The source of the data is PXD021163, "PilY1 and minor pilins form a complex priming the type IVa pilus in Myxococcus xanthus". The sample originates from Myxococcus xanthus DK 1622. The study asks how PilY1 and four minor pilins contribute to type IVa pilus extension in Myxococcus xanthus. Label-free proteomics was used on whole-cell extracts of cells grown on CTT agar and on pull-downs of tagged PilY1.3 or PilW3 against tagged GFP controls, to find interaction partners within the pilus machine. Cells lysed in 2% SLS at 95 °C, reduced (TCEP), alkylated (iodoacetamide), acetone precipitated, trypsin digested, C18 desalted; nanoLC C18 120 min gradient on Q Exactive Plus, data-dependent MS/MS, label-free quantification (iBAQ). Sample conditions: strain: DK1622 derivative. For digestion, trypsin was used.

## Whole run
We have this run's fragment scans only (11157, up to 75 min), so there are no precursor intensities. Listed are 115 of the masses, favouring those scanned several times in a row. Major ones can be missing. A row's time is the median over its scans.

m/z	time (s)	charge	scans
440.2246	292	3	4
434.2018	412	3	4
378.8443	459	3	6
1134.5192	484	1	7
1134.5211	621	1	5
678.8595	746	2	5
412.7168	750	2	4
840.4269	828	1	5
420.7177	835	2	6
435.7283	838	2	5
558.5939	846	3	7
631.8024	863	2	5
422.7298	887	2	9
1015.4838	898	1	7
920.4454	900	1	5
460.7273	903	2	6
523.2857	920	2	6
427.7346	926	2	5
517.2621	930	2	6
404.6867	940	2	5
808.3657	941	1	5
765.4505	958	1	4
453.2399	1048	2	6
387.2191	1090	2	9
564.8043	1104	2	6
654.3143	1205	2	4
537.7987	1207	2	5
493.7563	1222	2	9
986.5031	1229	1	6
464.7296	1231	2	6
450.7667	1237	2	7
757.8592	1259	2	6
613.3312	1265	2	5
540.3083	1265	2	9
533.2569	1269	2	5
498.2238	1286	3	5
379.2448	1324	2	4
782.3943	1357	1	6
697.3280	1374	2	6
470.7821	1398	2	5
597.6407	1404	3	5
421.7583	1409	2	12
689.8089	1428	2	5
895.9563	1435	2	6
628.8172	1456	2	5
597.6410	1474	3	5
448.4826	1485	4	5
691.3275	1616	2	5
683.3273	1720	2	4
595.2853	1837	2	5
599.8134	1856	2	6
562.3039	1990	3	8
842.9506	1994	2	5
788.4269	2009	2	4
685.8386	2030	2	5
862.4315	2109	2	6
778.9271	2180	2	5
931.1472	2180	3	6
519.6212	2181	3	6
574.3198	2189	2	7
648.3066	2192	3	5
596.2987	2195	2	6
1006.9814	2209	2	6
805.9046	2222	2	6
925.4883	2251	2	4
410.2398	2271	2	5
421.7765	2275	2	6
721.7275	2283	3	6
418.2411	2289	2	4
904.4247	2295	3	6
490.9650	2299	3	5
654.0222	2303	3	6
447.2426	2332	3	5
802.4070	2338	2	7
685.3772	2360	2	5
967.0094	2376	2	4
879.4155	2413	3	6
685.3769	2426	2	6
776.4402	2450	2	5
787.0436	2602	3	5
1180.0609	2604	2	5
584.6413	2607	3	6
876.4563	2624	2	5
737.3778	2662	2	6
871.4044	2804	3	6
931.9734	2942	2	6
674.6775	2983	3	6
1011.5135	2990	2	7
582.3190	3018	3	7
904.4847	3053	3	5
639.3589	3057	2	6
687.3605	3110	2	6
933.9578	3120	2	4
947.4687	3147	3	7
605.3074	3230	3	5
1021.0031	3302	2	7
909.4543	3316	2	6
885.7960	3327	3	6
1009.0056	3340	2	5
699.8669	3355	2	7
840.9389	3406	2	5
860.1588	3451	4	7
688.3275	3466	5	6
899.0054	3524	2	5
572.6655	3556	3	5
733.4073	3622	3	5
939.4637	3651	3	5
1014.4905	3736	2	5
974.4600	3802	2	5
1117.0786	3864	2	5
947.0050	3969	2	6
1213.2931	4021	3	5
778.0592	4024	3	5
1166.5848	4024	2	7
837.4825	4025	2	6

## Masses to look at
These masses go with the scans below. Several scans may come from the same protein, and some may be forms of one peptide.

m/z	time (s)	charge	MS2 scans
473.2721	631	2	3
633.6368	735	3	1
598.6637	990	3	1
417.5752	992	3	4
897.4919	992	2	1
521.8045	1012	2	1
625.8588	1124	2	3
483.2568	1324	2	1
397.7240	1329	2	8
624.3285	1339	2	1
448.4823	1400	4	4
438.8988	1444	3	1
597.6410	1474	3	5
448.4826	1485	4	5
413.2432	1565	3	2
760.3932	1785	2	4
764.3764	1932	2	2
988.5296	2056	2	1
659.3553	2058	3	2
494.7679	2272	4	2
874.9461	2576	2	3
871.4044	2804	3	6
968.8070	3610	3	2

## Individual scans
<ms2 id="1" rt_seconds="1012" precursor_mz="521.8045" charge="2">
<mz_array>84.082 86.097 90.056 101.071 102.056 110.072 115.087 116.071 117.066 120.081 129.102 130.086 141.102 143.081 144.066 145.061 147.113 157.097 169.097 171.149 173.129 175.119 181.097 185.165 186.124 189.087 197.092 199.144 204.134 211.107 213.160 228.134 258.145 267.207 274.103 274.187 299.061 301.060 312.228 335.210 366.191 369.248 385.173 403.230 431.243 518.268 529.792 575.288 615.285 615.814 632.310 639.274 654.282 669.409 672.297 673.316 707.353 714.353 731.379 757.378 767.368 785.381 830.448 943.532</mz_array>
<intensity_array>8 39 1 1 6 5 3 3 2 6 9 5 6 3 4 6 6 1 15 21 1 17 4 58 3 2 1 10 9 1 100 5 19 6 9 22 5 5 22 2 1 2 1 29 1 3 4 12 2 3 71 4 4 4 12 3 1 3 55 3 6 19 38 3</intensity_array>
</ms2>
Likeliest peptide: VLVVGGSNAAR (99%)
Fragment annotation: 86.097 = Imm-L/I; 115.087 = int. AA-CO; 117.066 = int. GS-CO; 129.102 = int. VG-CO; 143.081 = int. AA; 145.061 = int. GS; 157.097 = int. VG; 171.149 = int. VV-CO; 175.119 = y1; 185.165 = a2; 199.144 = int. VV; 213.160 = b2; 312.228 = b3; 366.191 = y8++; 369.248 = int. LVVG; 518.268 = y5; 575.288 = y6; 615.285 = y7-NH3; 632.310 = y7; 714.353 = y8-NH3; 731.379 = y8; 830.448 = y9; 943.532 = y10

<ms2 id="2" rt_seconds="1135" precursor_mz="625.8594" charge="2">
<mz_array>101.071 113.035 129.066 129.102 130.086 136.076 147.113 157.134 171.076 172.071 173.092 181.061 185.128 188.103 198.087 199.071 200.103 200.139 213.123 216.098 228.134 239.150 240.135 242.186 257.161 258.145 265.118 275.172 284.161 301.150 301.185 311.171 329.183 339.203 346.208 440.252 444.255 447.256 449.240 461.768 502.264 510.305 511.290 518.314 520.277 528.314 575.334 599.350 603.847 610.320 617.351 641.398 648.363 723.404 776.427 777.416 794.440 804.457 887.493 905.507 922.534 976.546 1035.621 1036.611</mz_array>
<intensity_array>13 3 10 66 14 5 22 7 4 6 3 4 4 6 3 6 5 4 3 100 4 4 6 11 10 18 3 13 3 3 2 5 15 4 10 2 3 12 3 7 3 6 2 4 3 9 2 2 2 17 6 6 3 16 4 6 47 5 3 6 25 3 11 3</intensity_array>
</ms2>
Likeliest peptide: TNLKALYTAQK (99%)
Fragment annotation: 101.071 = Imm-Q; 129.102 = y1-H2O; 130.086 = y1-NH3; 136.076 = Imm-Y; 147.113 = y1; 157.134 = int. AL-CO; 173.092 = int. TA; 185.128 = int. AL; 188.103 = a2; 198.087 = b2-H2O; 199.071 = b2-NH3; 200.103 = int. AQ; 200.139 = int. KA; 216.098 = b2; 228.134 = int. NL; 242.186 = int. LK; 257.161 = y2-H2O; 258.145 = y2-NH3; 265.118 = int. YT; 275.172 = y2; 301.150 = int. TAQ; 301.185 = a3; 311.171 = b3-H2O; 329.183 = b3; 346.208 = y3; 440.252 = b4-NH3; 444.255 = b8-H2O++; 447.256 = y4; 449.240 = int. ALYT; 461.768 = y8++; 510.305 = b5-H2O; 511.290 = b5-NH3; 518.314 = y9++; 528.314 = b5; 575.334 = y10++; 610.320 = y5; 617.351 = precursor-NH3++; 641.398 = b6; 723.404 = y6; 776.427 = y7-H2O; 777.416 = y7-NH3; 794.440 = y7; 804.457 = b7; 887.493 = b8-H2O; 905.507 = b8; 922.534 = y8; 976.546 = b9; 1035.621 = y9

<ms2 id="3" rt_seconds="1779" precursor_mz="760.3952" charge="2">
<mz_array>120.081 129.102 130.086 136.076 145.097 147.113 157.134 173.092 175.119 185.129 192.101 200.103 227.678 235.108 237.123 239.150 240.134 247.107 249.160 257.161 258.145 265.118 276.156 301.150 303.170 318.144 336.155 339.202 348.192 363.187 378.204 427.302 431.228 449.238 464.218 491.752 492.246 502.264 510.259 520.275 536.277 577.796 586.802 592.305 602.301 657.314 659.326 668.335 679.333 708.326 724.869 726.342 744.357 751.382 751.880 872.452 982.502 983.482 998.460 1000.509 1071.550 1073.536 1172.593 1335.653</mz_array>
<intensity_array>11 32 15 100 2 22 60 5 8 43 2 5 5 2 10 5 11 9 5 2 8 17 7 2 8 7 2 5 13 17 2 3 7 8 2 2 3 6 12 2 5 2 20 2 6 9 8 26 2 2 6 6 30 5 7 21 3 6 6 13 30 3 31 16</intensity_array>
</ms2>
Likeliest peptide: ALYTAQKSFFSEK (99%)
Fragment annotation: 120.081 = Imm-F; 129.102 = y1-H2O; 130.086 = y1-NH3; 136.076 = Imm-Y; 145.097 = int. TA-CO; 147.113 = y1; 157.134 = a2; 173.092 = int. TA; 185.129 = b2; 200.103 = int. AQ; 235.108 = int. SF; 237.123 = int. YT-CO; 247.107 = int. YT-H2O; 257.161 = int. QK; 258.145 = y2-H2O; 265.118 = int. YT; 276.156 = y2; 301.150 = int. TAQ; 318.144 = int. YTA-H2O; 336.155 = int. YTA; 348.192 = b3; 363.187 = y3; 378.204 = int. LYT; 431.228 = b4-H2O; 449.238 = b4; 491.752 = y8-H2O++; 492.246 = y4-H2O; 502.264 = b5-H2O; 510.259 = y4; 520.275 = b5; 536.277 = y9++; 577.796 = y10-H2O++; 586.802 = y10++; 659.326 = y11-H2O++; 668.335 = y11++; 724.869 = y12++; 726.342 = y6-H2O; 744.357 = y6; 751.382 = precursor-H2O++; 751.880 = precursor-NH3++; 872.452 = y7; 982.502 = y8-H2O; 983.482 = y8-NH3; 1000.509 = y8; 1071.550 = y9; 1172.593 = y10; 1335.653 = y11

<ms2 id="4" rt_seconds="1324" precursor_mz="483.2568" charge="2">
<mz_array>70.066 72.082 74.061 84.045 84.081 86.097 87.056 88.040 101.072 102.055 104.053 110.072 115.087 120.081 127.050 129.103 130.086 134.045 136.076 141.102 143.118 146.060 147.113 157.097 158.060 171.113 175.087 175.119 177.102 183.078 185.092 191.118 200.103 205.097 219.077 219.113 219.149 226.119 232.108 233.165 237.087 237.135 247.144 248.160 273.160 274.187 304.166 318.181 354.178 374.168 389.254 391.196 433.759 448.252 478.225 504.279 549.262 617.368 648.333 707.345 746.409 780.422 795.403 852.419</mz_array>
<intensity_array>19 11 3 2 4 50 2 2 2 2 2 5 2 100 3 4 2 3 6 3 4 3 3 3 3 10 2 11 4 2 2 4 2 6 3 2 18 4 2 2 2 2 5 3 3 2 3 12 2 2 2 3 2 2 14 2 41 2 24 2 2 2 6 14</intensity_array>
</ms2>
Likeliest peptide: LGFVASSER (99%)
Fragment annotation: 72.082 = Imm-V; 84.045 = Imm-E-H2O; 86.097 = Imm-L/I; 102.055 = Imm-E; 120.081 = Imm-F; 143.118 = a2; 171.113 = b2; 175.119 = y1; 177.102 = int. GF-CO; 205.097 = int. GF; 219.149 = int. FV-CO; 247.144 = int. FV; 304.166 = y2; 318.181 = b3; 374.168 = y3-NH3; 391.196 = y3; 478.225 = y4; 549.262 = y5; 648.333 = y6; 795.403 = y7; 852.419 = y8

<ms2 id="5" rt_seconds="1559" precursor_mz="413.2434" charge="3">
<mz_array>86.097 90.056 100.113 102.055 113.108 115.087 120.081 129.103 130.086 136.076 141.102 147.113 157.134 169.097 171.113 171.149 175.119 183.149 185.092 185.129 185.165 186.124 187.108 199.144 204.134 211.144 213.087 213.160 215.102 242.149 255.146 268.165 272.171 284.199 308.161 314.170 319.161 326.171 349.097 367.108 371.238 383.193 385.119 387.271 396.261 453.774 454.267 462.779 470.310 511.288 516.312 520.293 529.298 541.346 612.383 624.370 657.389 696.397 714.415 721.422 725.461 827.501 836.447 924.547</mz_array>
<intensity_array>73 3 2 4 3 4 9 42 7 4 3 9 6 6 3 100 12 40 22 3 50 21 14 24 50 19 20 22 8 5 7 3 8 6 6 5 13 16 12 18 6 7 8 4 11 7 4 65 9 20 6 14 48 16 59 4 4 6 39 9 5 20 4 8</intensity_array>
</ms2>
Likeliest peptide: VVDPLGKPLDGK (99%)
Fragment annotation: 86.097 = Imm-L/I; 129.103 = y1-H2O; 130.086 = y1-NH3; 147.113 = y1; 171.113 = int. LG; 171.149 = a2; 183.149 = int. PL-CO; 185.092 = int. DP-CO; 186.124 = y2-H2O; 187.108 = y2-NH3; 199.144 = b2; 204.134 = y2; 211.144 = int. PL; 213.087 = int. DP; 215.102 = int. VD; 268.165 = int. PLG; 314.170 = b3; 319.161 = y3; 326.171 = int. DPL; 383.193 = int. DPLG; 396.261 = int. PLGK; 453.774 = y9-H2O++; 454.267 = y9-NH3++; 462.779 = y9++; 511.288 = y5-H2O; 520.293 = y10++; 529.298 = y5; 657.389 = y6; 714.415 = y7; 827.501 = y8; 924.547 = y9

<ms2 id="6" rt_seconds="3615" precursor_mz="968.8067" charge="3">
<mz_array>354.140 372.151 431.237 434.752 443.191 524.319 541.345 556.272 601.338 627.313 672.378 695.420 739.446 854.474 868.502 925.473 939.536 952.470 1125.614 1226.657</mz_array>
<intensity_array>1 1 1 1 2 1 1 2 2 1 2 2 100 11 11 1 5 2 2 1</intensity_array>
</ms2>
Likeliest peptide: DAGGAALASAEVYDATTNTWAPVAGLAQGR (90%)
Fragment annotation: 354.140 = b5-H2O; 372.151 = b5; 431.237 = y4; 434.752 = y9++; 443.191 = b6; 556.272 = b7; 601.338 = y6; 627.313 = b8; 672.378 = y7; 868.502 = y9; 939.536 = y10; 1125.614 = y11; 1226.657 = y12

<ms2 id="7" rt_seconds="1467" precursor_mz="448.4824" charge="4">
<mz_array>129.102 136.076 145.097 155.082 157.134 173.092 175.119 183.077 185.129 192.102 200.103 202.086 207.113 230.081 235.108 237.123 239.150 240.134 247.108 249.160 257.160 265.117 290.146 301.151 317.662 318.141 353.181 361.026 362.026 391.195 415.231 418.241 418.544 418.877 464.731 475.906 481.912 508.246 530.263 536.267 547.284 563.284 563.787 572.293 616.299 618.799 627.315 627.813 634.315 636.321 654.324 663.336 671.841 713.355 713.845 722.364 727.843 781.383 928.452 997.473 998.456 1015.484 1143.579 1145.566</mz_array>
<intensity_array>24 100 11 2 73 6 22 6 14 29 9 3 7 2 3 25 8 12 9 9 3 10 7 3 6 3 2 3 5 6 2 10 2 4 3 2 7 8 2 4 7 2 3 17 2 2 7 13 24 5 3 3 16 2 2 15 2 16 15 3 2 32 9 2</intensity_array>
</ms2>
Compared with scan 3, this peptide measures about 271.12 Da heavier. Recurring here: that scan's b2. Moved by the same mass: scan 3's y1 to 418.241 (y3 here), y2 to 547.284 (y4 here), y3 to 634.315 (y5 here), y4 to 781.383 (y6 here), y6 to 1015.484 (y8 here).
Likeliest peptide: ALYTAQKSFFSEKDR (99%)
Fragment annotation: 136.076 = Imm-Y; 145.097 = int. TA-CO; 155.082 = int. TA-H2O; 157.134 = a2; 173.092 = int. TA; 175.119 = y1; 185.129 = b2; 200.103 = int. AQ; 207.113 = int. SF-CO; 235.108 = int. SF; 237.123 = int. YT-CO; 247.108 = int. YT-H2O; 257.160 = int. QK; 265.117 = int. YT; 290.146 = y2; 301.151 = int. TAQ; 317.662 = y5++; 391.195 = y6++; 415.231 = int. AQKS; 418.241 = y3; 464.731 = y7++; 481.912 = y12+++; 508.246 = y8++; 536.267 = y13+++; 547.284 = y4; 563.284 = y9-H2O++; 563.787 = y9-H2O++ iso1; 572.293 = y9++; 616.299 = y5-H2O; 627.315 = y10-H2O++; 627.813 = y10-NH3++; 634.315 = y5; 636.321 = y10++; 671.841 = y11++; 713.355 = y12-H2O++; 713.845 = y12-NH3++; 722.364 = y12++; 781.383 = y6; 928.452 = y7; 997.473 = y8-H2O; 998.456 = y8-NH3; 1015.484 = y8; 1143.579 = y9

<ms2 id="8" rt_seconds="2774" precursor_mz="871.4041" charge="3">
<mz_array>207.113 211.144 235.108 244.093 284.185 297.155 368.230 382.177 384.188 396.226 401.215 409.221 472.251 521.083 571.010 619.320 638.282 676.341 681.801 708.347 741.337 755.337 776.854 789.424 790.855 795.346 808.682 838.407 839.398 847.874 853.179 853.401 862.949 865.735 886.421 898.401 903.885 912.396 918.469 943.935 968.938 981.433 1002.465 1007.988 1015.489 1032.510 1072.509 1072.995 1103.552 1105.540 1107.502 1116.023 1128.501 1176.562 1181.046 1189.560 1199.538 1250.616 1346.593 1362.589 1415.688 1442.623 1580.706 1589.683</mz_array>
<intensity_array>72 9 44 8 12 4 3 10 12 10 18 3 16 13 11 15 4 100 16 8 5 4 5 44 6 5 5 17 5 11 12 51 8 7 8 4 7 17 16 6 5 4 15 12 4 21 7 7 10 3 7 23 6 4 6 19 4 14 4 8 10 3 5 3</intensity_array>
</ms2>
Likeliest peptide: SFFSEKDRYSDFANEIGFAPER (99%)
Fragment annotation: 207.113 = a2; 235.108 = b2; 244.093 = int. NE; 382.177 = b3; 384.188 = y3-NH3; 401.215 = y3; 472.251 = y4; 619.320 = y5; 676.341 = y6; 681.801 = b11++; 755.337 = b12++; 789.424 = y7; 790.855 = b13++; 847.874 = b14++; 865.735 = precursor-NH3+++; 886.421 = y15++; 903.885 = b15-NH3++; 912.396 = b15++; 918.469 = y8; 943.935 = y16++; 968.938 = b16++; 1007.988 = y17++; 1015.489 = y9-NH3; 1032.510 = y9; 1072.509 = y18++; 1103.552 = y10; 1107.502 = y19-NH3++; 1116.023 = y19++; 1181.046 = y20-NH3++; 1189.560 = y20++; 1250.616 = y11; 1362.589 = b11; 1580.706 = b13

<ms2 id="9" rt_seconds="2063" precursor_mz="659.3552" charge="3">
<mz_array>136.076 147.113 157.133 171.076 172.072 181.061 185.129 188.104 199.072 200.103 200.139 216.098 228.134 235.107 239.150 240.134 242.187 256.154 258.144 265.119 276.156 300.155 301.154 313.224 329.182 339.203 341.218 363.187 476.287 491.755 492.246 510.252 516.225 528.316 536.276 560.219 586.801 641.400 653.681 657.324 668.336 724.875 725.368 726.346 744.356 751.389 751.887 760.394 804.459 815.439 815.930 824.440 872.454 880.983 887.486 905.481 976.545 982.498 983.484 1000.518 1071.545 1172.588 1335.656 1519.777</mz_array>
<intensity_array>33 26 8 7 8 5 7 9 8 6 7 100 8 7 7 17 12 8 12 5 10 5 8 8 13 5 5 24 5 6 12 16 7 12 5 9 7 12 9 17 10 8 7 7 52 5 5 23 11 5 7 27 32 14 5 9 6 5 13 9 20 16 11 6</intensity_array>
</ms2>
Compared with scan 3, this peptide measures about 456.27 Da heavier. The peaks in common include scan 3's y8, y9, y9++, y10, y10++, y11, y11++ and y12++. Moved by the same mass: scan 3's b2 to 641.400 (b6 here), b3 to 804.459 (b7 here), b5 to 976.545 (b9 here).
Likeliest peptide: TNLKALYTAQKSFFSEK (99%)
Fragment annotation: 136.076 = Imm-Y; 147.113 = y1; 157.133 = int. AL-CO; 185.129 = int. AL; 188.104 = a2; 199.072 = b2-NH3; 200.103 = int. AQ; 200.139 = int. KA; 216.098 = b2; 228.134 = int. NL; 235.107 = int. SF; 242.187 = int. LK; 258.144 = y2-H2O; 265.119 = int. YT; 276.156 = y2; 313.224 = int. LKA; 329.182 = b3; 363.187 = y3; 476.287 = int. KALY; 491.755 = y8-H2O++; 492.246 = y4-H2O; 510.252 = y4; 528.316 = b5; 536.276 = y9++; 586.801 = y10++; 641.400 = b6; 653.681 = precursor-NH3+++; 657.324 = y5; 668.336 = y11++; 724.875 = y12++; 726.346 = y6-H2O; 744.356 = y6; 751.389 = y13-H2O++; 751.887 = y13-NH3++; 760.394 = y13++; 804.459 = b7; 815.439 = y14-H2O++; 815.930 = y14-NH3++; 824.440 = y14++; 872.454 = y7; 880.983 = y15++; 976.545 = b9; 982.498 = y8-H2O; 983.484 = y8-NH3; 1000.518 = y8; 1071.545 = y9; 1172.588 = y10; 1335.656 = y11; 1519.777 = y13

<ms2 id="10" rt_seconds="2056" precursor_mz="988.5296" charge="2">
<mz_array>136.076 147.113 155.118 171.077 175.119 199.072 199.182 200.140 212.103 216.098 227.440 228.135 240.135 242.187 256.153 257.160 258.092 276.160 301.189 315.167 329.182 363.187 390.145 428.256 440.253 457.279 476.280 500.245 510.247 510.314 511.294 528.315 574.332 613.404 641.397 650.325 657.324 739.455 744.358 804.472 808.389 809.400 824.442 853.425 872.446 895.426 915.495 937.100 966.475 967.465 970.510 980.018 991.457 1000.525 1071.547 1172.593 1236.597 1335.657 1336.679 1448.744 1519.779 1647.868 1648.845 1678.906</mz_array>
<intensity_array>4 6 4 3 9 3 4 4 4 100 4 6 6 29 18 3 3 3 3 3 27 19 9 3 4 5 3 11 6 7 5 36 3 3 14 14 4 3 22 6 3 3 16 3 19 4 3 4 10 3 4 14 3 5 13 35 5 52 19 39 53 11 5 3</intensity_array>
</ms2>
The same neutral mass as scan 9, in a different charge state and at about the same time. The peaks in common include scan 9's y5, y6, y7, y9, y10, y11, y13 and y14++.
Likeliest peptide: TNLKALYTAQKSFFSEK (99%)
Fragment annotation: 136.076 = Imm-Y; 147.113 = y1; 199.072 = b2-NH3; 200.140 = int. KA; 216.098 = b2; 228.135 = int. NL; 242.187 = int. LK; 257.160 = int. QK; 301.189 = a3; 329.182 = b3; 363.187 = y3; 440.253 = b4-NH3; 457.279 = b4; 528.315 = b5; 613.404 = a6; 641.397 = b6; 657.324 = y5; 744.358 = y6; 824.442 = y14++; 872.446 = y7; 980.018 = precursor-NH3++; 1071.547 = y9; 1172.593 = y10; 1335.657 = y11; 1448.744 = y12; 1519.779 = y13; 1647.868 = y14

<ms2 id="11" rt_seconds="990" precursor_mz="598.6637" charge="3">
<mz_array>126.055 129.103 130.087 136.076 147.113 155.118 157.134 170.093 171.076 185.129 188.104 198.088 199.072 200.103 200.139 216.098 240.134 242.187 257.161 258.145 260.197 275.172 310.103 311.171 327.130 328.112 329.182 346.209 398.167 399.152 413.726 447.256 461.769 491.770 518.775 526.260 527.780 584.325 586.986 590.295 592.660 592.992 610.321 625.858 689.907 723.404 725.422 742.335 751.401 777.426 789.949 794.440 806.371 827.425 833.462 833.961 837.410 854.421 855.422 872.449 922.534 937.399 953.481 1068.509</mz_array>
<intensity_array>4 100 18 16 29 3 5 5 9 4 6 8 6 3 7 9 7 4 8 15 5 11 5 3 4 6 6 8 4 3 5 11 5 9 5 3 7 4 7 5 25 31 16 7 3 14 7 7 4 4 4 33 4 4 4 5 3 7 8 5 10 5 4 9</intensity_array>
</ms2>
Relative to scan 2, the neutral mass is about 543.27 Da heavier. Shared peaks include scan 2's y2, y3, y4, y5, y6, y7, y8 and y8++. Shifted by that mass, divided by the ion's charge: that scan's b3 to 872.449 (b8 here), y9++ to 789.949 (y14++ here).
Likeliest peptide: QSEAKTNLKALYTAQK (99%)
Fragment annotation: 129.103 = y1-H2O; 130.087 = y1-NH3; 136.076 = Imm-Y; 147.113 = y1; 157.134 = int. AL-CO; 185.129 = int. AL; 188.104 = a2; 198.088 = b2-H2O; 199.072 = b2-NH3; 200.103 = int. AQ; 200.139 = int. AK; 216.098 = b2; 242.187 = int. LK; 257.161 = y2-H2O; 258.145 = y2-NH3; 275.172 = y2; 327.130 = b3-H2O; 328.112 = b3-NH3; 329.182 = y3-NH3; 346.209 = y3; 398.167 = b4-H2O; 399.152 = b4-NH3; 447.256 = y4; 461.769 = y8++; 491.770 = b9-H2O++; 526.260 = b5-H2O; 527.780 = b10-NH3++; 584.325 = b11-NH3++; 592.660 = precursor-H2O+++; 592.992 = precursor-NH3+++; 610.321 = y5; 625.858 = y11++; 689.907 = y12++; 723.404 = y6; 725.422 = y13++; 742.335 = b7-NH3; 751.401 = b14-H2O++; 789.949 = y14++; 794.440 = y7; 833.462 = y15++; 833.961 = y15++ iso1; 855.422 = b8-NH3; 872.449 = b8; 922.534 = y8

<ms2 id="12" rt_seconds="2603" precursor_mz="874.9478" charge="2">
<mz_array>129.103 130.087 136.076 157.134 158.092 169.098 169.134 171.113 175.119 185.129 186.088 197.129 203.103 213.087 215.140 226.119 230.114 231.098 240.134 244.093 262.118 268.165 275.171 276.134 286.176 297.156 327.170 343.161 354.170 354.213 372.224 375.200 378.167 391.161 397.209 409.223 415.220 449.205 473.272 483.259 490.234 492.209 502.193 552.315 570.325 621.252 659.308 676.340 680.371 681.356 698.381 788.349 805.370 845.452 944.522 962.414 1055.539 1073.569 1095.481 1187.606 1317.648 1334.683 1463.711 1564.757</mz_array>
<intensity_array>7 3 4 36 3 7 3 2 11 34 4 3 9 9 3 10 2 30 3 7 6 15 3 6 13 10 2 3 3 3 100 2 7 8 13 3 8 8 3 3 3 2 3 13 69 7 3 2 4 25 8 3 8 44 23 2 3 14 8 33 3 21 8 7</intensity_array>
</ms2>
Likeliest peptide: AITEFNEVFQPTPGAK (99%)
Fragment annotation: 129.103 = y1-H2O; 130.087 = y1-NH3; 157.134 = a2; 185.129 = b2; 197.129 = int. IT-H2O; 203.103 = int. TE-CO; 213.087 = int. TE-H2O; 215.140 = int. IT; 226.119 = int. QP; 231.098 = int. TE; 244.093 = int. NE; 262.118 = int. FN; 268.165 = b3-H2O; 275.171 = y3; 276.134 = int. FQ; 286.176 = b3; 343.161 = int. NEV; 354.213 = y4-H2O; 372.224 = y4; 375.200 = int. VFQ; 378.167 = int. TEF; 391.161 = int. EFN; 397.209 = b4-H2O; 415.220 = b4; 473.272 = y5; 492.209 = int. TEFN; 552.315 = y6-H2O; 570.325 = y6; 659.308 = b6-NH3; 676.340 = b6; 680.371 = y7-H2O; 681.356 = y7-NH3; 698.381 = y7; 788.349 = b7-NH3; 805.370 = b7; 845.452 = y8; 944.522 = y9; 1055.539 = y10-H2O; 1073.569 = y10; 1187.606 = y11; 1317.648 = y12-NH3; 1334.683 = y12; 1463.711 = y13; 1564.757 = y14

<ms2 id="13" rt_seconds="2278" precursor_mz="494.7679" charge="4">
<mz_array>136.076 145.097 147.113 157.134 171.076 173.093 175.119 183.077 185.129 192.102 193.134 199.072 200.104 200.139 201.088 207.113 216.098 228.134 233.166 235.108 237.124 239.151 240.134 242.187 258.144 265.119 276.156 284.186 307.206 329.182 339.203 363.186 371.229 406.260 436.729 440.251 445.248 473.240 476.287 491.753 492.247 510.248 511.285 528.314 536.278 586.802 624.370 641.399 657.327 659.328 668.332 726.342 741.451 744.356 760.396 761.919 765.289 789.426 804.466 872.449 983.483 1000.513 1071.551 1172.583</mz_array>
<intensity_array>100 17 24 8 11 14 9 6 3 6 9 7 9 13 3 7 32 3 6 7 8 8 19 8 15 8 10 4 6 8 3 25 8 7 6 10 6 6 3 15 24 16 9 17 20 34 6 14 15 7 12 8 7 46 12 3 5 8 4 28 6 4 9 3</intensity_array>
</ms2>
Same neutral mass as scan 9, at another charge, but 4 min later. Recurring here: scan 9's y7, y8, y9, y9++, y10, y10++, y11++ and y13++.
Likeliest peptide: TNLKALYTAQKSFFSEK (99%)
Fragment annotation: 136.076 = Imm-Y; 147.113 = y1; 157.134 = int. AL-CO; 173.093 = y3-H2O++; 185.129 = int. AL; 199.072 = b2-NH3; 200.104 = int. AQ; 200.139 = int. KA; 207.113 = int. SF-CO; 216.098 = b2; 228.134 = int. NL; 235.108 = int. SF; 237.124 = int. YT-CO; 242.187 = int. LK; 258.144 = y2-H2O; 265.119 = int. YT; 276.156 = y2; 329.182 = b3; 363.186 = y3; 436.729 = y7++; 440.251 = b4-NH3; 476.287 = int. KALY; 491.753 = y8-H2O++; 492.247 = y4-H2O; 511.285 = b5-NH3; 528.314 = b5; 536.278 = y9++; 586.802 = y10++; 624.370 = b6-NH3; 641.399 = b6; 657.327 = y5; 659.328 = y11-H2O++; 668.332 = y11++; 726.342 = y6-H2O; 744.356 = y6; 760.396 = y13++; 804.466 = b7; 872.449 = y7; 983.483 = y8-NH3; 1000.513 = y8; 1071.551 = y9; 1172.583 = y10

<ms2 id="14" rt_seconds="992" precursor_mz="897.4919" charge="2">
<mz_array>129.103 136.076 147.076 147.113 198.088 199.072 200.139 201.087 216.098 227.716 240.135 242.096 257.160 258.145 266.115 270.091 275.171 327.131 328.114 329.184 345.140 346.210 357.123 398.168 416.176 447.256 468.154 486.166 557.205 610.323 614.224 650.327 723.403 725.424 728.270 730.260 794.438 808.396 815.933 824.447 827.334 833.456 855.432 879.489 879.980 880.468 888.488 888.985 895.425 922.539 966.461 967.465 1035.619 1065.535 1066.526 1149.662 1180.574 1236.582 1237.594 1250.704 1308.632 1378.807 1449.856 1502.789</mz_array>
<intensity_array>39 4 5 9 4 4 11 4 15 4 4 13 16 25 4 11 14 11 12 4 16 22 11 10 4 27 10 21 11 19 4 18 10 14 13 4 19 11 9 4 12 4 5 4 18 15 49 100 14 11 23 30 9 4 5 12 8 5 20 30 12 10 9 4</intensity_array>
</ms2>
Same neutral mass as scan 11, in a different charge state and at about the same time. The peaks in common include scan 11's y3, y4, y5, y6, y7, y8, y13++ and y15++.
Likeliest peptide: QSEAKTNLKALYTAQK (99%)
Fragment annotation: 129.103 = y1-H2O; 136.076 = Imm-Y; 147.113 = y1; 198.088 = b2-H2O; 199.072 = b2-NH3; 200.139 = int. AK; 201.087 = int. EA; 216.098 = b2; 257.160 = y2-H2O; 258.145 = y2-NH3; 275.171 = y2; 327.131 = b3-H2O; 328.114 = b3-NH3; 329.184 = y3-NH3; 345.140 = b3; 346.210 = y3; 398.168 = b4-H2O; 416.176 = b4; 447.256 = y4; 610.323 = y5; 723.403 = y6; 725.424 = y13++; 794.438 = y7; 815.933 = b15-NH3++; 824.447 = b15++; 833.456 = y15++; 888.488 = precursor-H2O++; 888.985 = precursor-NH3++; 922.539 = y8; 1035.619 = y9; 1149.662 = y10; 1250.704 = y11; 1378.807 = y12; 1449.856 = y13; 1502.789 = b14-NH3

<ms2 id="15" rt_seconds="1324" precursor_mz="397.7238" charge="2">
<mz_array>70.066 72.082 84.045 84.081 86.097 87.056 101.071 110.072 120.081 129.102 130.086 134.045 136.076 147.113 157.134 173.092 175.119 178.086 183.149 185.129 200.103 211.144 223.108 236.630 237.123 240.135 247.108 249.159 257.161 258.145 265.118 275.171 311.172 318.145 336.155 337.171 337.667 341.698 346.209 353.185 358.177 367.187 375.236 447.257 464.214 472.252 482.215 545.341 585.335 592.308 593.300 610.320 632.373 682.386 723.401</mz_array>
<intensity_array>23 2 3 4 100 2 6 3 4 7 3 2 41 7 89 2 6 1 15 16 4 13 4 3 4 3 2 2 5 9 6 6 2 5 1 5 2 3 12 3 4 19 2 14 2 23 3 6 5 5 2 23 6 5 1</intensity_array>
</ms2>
Relative to scan 2, the neutral mass is about 456.27 Da lighter. Shared peaks include scan 2's y1, y2, y3, y4, y5 and y6. Shifted by that mass: that scan's b6 to 185.129 (b2 here).
Likeliest peptide: ALYTAQK (99%)
Fragment annotation: 84.045 = Imm-Q-NH3; 84.081 = Imm-K-NH3; 86.097 = Imm-L/I; 101.071 = Imm-Q; 129.102 = y1-H2O; 130.086 = y1-NH3; 136.076 = Imm-Y; 147.113 = y1; 157.134 = a2; 173.092 = int. TA; 185.129 = b2; 200.103 = int. AQ; 237.123 = int. YT-CO; 247.108 = int. YT-H2O; 257.161 = y2-H2O; 258.145 = y2-NH3; 265.118 = int. YT; 275.171 = y2; 318.145 = int. YTA-H2O; 336.155 = int. YTA; 346.209 = y3; 447.257 = y4; 464.214 = int. YTAQ; 592.308 = y5-H2O; 610.320 = y5; 723.401 = y6

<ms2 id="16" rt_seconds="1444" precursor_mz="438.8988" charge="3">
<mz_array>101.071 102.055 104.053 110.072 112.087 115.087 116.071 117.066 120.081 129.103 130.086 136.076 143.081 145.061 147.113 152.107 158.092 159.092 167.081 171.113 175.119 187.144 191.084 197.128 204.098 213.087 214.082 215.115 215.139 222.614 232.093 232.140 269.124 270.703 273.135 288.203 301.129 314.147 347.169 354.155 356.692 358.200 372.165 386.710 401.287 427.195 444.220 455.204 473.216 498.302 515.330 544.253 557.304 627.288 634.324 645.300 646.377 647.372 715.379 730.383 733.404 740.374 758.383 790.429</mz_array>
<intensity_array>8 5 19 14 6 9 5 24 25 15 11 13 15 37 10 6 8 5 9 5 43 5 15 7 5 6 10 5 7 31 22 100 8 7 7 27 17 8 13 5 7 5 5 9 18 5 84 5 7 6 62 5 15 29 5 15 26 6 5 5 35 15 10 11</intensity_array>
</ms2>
Likeliest peptide: HYATATLLPDGR (99%)
Fragment annotation: 110.072 = Imm-H; 112.087 = Imm-R-NH3; 136.076 = Imm-Y; 158.092 = y1-NH3; 175.119 = y1; 187.144 = int. TL-CO; 197.128 = int. TL-H2O; 213.087 = int. PD; 215.115 = y2-NH3; 215.139 = int. TL; 222.614 = y4++; 232.140 = y2; 273.135 = a2; 301.129 = b2; 314.147 = b6-H2O++; 347.169 = y3; 354.155 = b3-H2O; 372.165 = b3; 427.195 = y4-NH3; 444.220 = y4; 455.204 = b4-H2O; 473.216 = b4; 544.253 = b5; 557.304 = y5; 627.288 = b6-H2O; 645.300 = b6; 730.383 = a7; 740.374 = b7-H2O; 758.383 = b7

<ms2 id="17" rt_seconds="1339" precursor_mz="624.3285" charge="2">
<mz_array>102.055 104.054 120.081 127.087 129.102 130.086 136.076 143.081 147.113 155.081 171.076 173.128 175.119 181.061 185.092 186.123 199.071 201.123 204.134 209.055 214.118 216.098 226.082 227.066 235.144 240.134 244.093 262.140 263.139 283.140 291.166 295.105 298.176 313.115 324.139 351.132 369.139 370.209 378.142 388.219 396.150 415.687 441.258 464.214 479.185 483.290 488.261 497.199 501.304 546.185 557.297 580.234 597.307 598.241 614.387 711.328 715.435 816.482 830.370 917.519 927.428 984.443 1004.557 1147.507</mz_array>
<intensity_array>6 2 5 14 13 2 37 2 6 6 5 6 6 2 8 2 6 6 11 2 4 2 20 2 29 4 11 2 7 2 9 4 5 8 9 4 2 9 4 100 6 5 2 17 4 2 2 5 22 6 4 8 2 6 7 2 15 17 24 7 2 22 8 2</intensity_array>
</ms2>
Likeliest peptide: ENSTTTLLPSGK (99%)
Fragment annotation: 102.055 = a1; 129.102 = y1-H2O; 130.086 = y1-NH3; 147.113 = y1; 185.092 = int. PS; 186.123 = y2-H2O; 204.134 = y2; 216.098 = a2; 226.082 = b2-H2O; 227.066 = b2-NH3; 244.093 = b2; 291.166 = y3; 298.176 = int. LPS; 313.115 = b3-H2O; 370.209 = y4-H2O; 388.219 = y4; 483.290 = y5-H2O; 501.304 = y5; 614.387 = y6; 715.435 = y7; 816.482 = y8; 1004.557 = y10

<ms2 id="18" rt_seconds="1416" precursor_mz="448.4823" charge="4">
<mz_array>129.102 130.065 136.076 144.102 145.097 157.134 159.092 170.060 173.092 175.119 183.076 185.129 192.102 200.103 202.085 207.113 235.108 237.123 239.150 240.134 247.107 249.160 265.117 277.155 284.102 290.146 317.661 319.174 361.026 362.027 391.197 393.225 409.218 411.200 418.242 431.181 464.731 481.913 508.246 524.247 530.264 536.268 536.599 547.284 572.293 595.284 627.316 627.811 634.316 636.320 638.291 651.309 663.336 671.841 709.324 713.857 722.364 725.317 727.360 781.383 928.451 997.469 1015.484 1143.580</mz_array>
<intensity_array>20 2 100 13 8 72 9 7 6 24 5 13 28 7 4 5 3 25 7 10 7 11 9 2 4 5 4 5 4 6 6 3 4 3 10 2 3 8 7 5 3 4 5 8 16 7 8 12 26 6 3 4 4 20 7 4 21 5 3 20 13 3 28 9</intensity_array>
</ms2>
Same precursor as scan 7. The peaks in common include that scan's y8++, y9, y9++, y10++, y11++, y12++, y12+++ and y13+++.
Likeliest peptide: ALYTAQKSFFSEKDR (99%)
Fragment annotation: 136.076 = Imm-Y; 145.097 = int. TA-CO; 157.134 = a2; 173.092 = int. TA; 175.119 = y1; 185.129 = b2; 200.103 = int. AQ; 207.113 = int. SF-CO; 235.108 = int. SF; 237.123 = int. YT-CO; 247.107 = int. YT-H2O; 249.160 = int. LY-CO; 265.117 = int. YT; 277.155 = int. LY; 290.146 = y2; 317.661 = y5++; 391.197 = y6++; 418.242 = y3; 464.731 = y7++; 481.913 = y12+++; 508.246 = y8++; 536.268 = y13+++; 536.599 = y13+++ iso1; 547.284 = y4; 572.293 = y9++; 627.316 = y10-H2O++; 627.811 = y10-NH3++; 634.316 = y5; 636.320 = y10++; 671.841 = y11++; 713.857 = y12-NH3++; 722.364 = y12++; 781.383 = y6; 928.451 = y7; 997.469 = y8-H2O; 1015.484 = y8; 1143.580 = y9

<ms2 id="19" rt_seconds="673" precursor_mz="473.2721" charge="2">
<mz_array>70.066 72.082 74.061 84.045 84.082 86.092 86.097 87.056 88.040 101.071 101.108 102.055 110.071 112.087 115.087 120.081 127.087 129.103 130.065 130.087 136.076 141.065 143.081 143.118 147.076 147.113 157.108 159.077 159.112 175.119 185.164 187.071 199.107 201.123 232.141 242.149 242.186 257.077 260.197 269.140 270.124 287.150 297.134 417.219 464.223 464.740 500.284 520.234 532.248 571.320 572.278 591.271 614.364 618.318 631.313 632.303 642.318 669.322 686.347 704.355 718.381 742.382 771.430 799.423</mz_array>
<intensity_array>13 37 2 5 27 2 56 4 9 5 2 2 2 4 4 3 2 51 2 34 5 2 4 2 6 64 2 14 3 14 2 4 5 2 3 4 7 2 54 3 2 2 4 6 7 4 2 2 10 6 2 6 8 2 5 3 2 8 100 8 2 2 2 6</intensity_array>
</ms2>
Likeliest peptide: RELTADIK (98%)
Fragment annotation: 74.061 = Imm-T; 84.045 = Imm-E-H2O; 84.082 = Imm-K-NH3; 86.097 = Imm-L/I; 88.040 = Imm-D; 101.108 = Imm-K; 102.055 = Imm-E; 112.087 = Imm-R-NH3; 129.103 = y1-H2O; 130.087 = y1-NH3; 147.113 = y1; 159.077 = int. AD-CO; 187.071 = int. AD; 242.186 = y2-H2O; 260.197 = y2; 500.284 = b4; 571.320 = b5; 669.322 = b6-NH3; 686.347 = b6; 771.430 = y7-H2O

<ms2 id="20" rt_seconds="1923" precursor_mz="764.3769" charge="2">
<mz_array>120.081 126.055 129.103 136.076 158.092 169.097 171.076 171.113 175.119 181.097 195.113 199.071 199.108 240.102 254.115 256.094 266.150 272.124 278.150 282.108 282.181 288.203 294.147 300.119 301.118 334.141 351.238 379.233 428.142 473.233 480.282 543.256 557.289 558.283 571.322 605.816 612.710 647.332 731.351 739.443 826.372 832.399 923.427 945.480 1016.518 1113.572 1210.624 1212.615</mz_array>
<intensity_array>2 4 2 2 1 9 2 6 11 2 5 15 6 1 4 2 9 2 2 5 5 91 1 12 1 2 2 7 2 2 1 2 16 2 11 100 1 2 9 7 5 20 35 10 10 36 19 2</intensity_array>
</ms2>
Likeliest peptide: DTTPPALTC[Carbamidomethyl]PADIR (99%)
Fragment annotation: 158.092 = y1-NH3; 169.097 = int. PA; 171.113 = int. TP-CO; 175.119 = y1; 181.097 = int. TP-H2O; 195.113 = int. PP; 199.071 = b2-H2O; 199.108 = int. TP; 266.150 = int. PPA; 282.181 = int. PAL; 288.203 = y2; 300.119 = b3-H2O; 379.233 = int. PPAL; 480.282 = int. PPALT; 543.256 = int. PALTC[Carbamidomethyl]; 557.289 = y10++; 571.322 = y5; 605.816 = y11++; 647.332 = y12-H2O++; 731.351 = y6; 832.399 = y7; 945.480 = y8; 1016.518 = y9; 1113.572 = y10; 1210.624 = y11

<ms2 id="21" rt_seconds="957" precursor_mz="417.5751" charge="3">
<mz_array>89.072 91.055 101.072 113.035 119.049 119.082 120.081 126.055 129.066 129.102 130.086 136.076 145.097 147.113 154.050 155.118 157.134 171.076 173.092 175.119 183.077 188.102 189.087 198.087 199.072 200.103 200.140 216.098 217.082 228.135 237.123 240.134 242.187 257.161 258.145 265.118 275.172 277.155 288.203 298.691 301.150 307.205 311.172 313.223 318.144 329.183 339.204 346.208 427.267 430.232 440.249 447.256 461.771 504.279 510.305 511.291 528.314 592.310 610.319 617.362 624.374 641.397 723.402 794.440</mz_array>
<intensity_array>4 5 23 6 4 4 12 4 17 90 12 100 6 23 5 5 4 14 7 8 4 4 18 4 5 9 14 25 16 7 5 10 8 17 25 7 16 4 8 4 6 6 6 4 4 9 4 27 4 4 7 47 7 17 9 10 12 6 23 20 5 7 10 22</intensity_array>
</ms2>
The same neutral mass as scan 2, at another charge, but 3 min earlier. Shared peaks include that scan's y1, y2, y3, y4, y5, y6, y7 and y8++.
Likeliest peptide: TNLKALYTAQK (99%)
Fragment annotation: 101.072 = Imm-Q; 129.102 = y1-H2O; 130.086 = y1-NH3; 136.076 = Imm-Y; 145.097 = int. TA-CO; 147.113 = y1; 173.092 = int. TA; 188.102 = a2; 198.087 = b2-H2O; 199.072 = b2-NH3; 200.103 = int. AQ; 200.140 = int. KA; 216.098 = b2; 228.135 = int. NL; 237.123 = int. YT-CO; 242.187 = int. LK; 257.161 = y2-H2O; 258.145 = y2-NH3; 265.118 = int. YT; 275.172 = y2; 277.155 = int. LY; 301.150 = int. TAQ; 311.172 = b3-H2O; 313.223 = int. LKA; 329.183 = b3; 346.208 = y3; 427.267 = int. NLKA; 430.232 = y4-NH3; 440.249 = b4-NH3; 447.256 = y4; 461.771 = y8++; 510.305 = b5-H2O; 511.291 = b5-NH3; 528.314 = b5; 592.310 = y5-H2O; 610.319 = y5; 624.374 = b6-NH3; 641.397 = b6; 723.402 = y6; 794.440 = y7

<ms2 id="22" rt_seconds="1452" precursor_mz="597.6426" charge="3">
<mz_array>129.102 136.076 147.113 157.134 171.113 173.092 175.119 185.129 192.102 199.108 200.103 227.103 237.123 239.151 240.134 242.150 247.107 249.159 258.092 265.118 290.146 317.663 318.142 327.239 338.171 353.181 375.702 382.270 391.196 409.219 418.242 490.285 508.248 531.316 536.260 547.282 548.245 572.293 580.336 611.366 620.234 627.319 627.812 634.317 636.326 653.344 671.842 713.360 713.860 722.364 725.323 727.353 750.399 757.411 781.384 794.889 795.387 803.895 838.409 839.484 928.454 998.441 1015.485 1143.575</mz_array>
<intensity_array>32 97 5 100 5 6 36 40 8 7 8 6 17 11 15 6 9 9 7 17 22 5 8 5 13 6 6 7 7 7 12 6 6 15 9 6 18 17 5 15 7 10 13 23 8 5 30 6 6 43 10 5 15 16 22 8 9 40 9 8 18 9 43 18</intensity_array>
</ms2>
The same neutral mass as scan 7, at another charge and at about the same time. Shared peaks include scan 7's y7, y8, y8++, y9, y9++, y10++, y11++ and y12++.
Likeliest peptide: ALYTAQKSFFSEKDR (99%)
Fragment annotation: 136.076 = Imm-Y; 157.134 = a2; 173.092 = int. TA; 175.119 = y1; 185.129 = b2; 200.103 = int. AQ; 237.123 = int. YT-CO; 247.107 = int. YT-H2O; 265.118 = int. YT; 290.146 = y2; 317.663 = y5++; 391.196 = y6++; 418.242 = y3; 508.248 = y8++; 547.282 = y4; 572.293 = y9++; 627.319 = y10-H2O++; 627.812 = y10-NH3++; 634.317 = y5; 636.326 = y10++; 671.842 = y11++; 713.360 = y12-H2O++; 713.860 = y12-H2O++ iso1; 722.364 = y12++; 781.384 = y6; 794.889 = y13-H2O++; 795.387 = y13-NH3++; 803.895 = y13++; 928.454 = y7; 1015.485 = y8; 1143.575 = y9

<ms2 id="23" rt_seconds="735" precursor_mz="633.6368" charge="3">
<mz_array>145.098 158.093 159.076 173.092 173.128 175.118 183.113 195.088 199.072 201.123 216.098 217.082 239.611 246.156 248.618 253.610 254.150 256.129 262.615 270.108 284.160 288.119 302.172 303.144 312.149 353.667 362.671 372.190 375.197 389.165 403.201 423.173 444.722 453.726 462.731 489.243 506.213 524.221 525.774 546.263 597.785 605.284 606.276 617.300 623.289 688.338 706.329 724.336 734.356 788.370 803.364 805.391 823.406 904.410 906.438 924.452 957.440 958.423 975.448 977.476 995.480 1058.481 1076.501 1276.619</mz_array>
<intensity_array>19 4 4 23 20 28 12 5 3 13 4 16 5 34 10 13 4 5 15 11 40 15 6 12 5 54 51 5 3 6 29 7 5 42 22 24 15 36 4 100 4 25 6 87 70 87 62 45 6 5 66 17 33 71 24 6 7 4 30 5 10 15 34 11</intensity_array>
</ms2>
Likeliest peptide: HGNNTVTVTATDAAGNEAR (99%)
Fragment annotation: 145.098 = int. TA-CO; 158.093 = y1-NH3; 173.092 = int. TA; 173.128 = int. TV-CO; 175.118 = y1; 183.113 = int. TV-H2O; 195.088 = b2; 199.072 = int. TD-H2O; 201.123 = int. TV; 216.098 = int. NT; 217.082 = int. TD; 246.156 = y2; 253.610 = b5-H2O++; 262.615 = b5++; 270.108 = int. ATD-H2O; 284.160 = int. TVT-H2O; 288.119 = int. ATD; 302.172 = int. TVT; 303.144 = b6-H2O++; 312.149 = b6++; 353.667 = b7-H2O++; 362.671 = b7++; 375.197 = y3; 389.165 = int. TATD; 403.201 = b8-H2O++; 423.173 = b4; 453.726 = b9-H2O++; 462.731 = b9++; 489.243 = y4; 506.213 = b5-H2O; 524.221 = b5; 546.263 = y5; 605.284 = b6-H2O; 617.300 = y6; 623.289 = b6; 688.338 = y7; 706.329 = b7-H2O; 724.336 = b7; 803.364 = y8; 805.391 = b8-H2O; 823.406 = b8; 904.410 = y9; 906.438 = b9-H2O; 924.452 = b9; 957.440 = y10-H2O; 958.423 = y10-NH3; 975.448 = y10; 977.476 = b10-H2O; 1058.481 = y11-H2O; 1076.501 = y11; 1276.619 = y13

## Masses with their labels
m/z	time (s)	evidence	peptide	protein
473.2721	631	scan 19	RELTADIK	atpA
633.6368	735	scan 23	HGNNTVTVTATDAAGNEAR	Kelch motif/HYR domain protein (Q1CYZ9)
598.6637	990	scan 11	QSEAKTNLKALYTAQK	pilA
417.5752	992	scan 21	TNLKALYTAQK	pilA
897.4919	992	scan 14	QSEAKTNLKALYTAQK	pilA
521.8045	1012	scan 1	VLVVGGSNAAR	Kelch motif/HYR domain protein (Q1CYZ9)
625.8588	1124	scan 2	TNLKALYTAQK	pilA
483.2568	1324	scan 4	LGFVASSER	Kelch motif/HYR domain protein (Q1CYZ9)
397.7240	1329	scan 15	ALYTAQK	pilA
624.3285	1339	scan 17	ENSTTTLLPSGK	Kelch motif/HYR domain protein (Q1CYZ9)
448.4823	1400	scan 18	ALYTAQKSFFSEKDR	pilA
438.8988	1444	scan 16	HYATATLLPDGR	Kelch motif/HYR domain protein (Q1CYZ9)
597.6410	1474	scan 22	ALYTAQKSFFSEKDR	pilA
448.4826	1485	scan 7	ALYTAQKSFFSEKDR	pilA
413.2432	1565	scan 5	VVDPLGKPLDGK	atpA
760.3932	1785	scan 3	ALYTAQKSFFSEK	pilA
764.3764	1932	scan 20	DTTPPALTC[Carbamidomethyl]PADIR	Kelch motif/HYR domain protein (Q1CYZ9)
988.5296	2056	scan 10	TNLKALYTAQKSFFSEK	pilA
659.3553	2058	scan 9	TNLKALYTAQKSFFSEK	pilA
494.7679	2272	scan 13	TNLKALYTAQKSFFSEK	pilA
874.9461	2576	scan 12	AITEFNEVFQPTPGAK	atpA
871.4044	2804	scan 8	SFFSEKDRYSDFANEIGFAPER	pilA
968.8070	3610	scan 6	DAGGAALASAEVYDATTNTWAPVAGLAQGR	Kelch motif/HYR domain protein (Q1CYZ9)

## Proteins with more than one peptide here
- Scans 1, 4, 6, 16, 17, 20 and 23: 7 peptides of Kelch motif/HYR domain protein (MXAN_6245, Q1CYZ9). These scans cover residues 312-320, 475-486, 536-546, 573-584, 788-817, 1218-1231 and 1270-1288 of its 1339 residues.
- Scans 2, 3, 7, 8, 9, 10, 11, 13, 14, 15, 18, 21 and 22: 7 peptides of Type IV major pilin protein PilA (pilA, Q59589). These scans cover residues 45-82 of its 220 residues.
- Scans 5, 12 and 19: 3 peptides of ATP synthase subunit alpha (atpA, Q1CWT2). These scans cover residues 107-118, 486-493 and 499-514 of its 515 residues.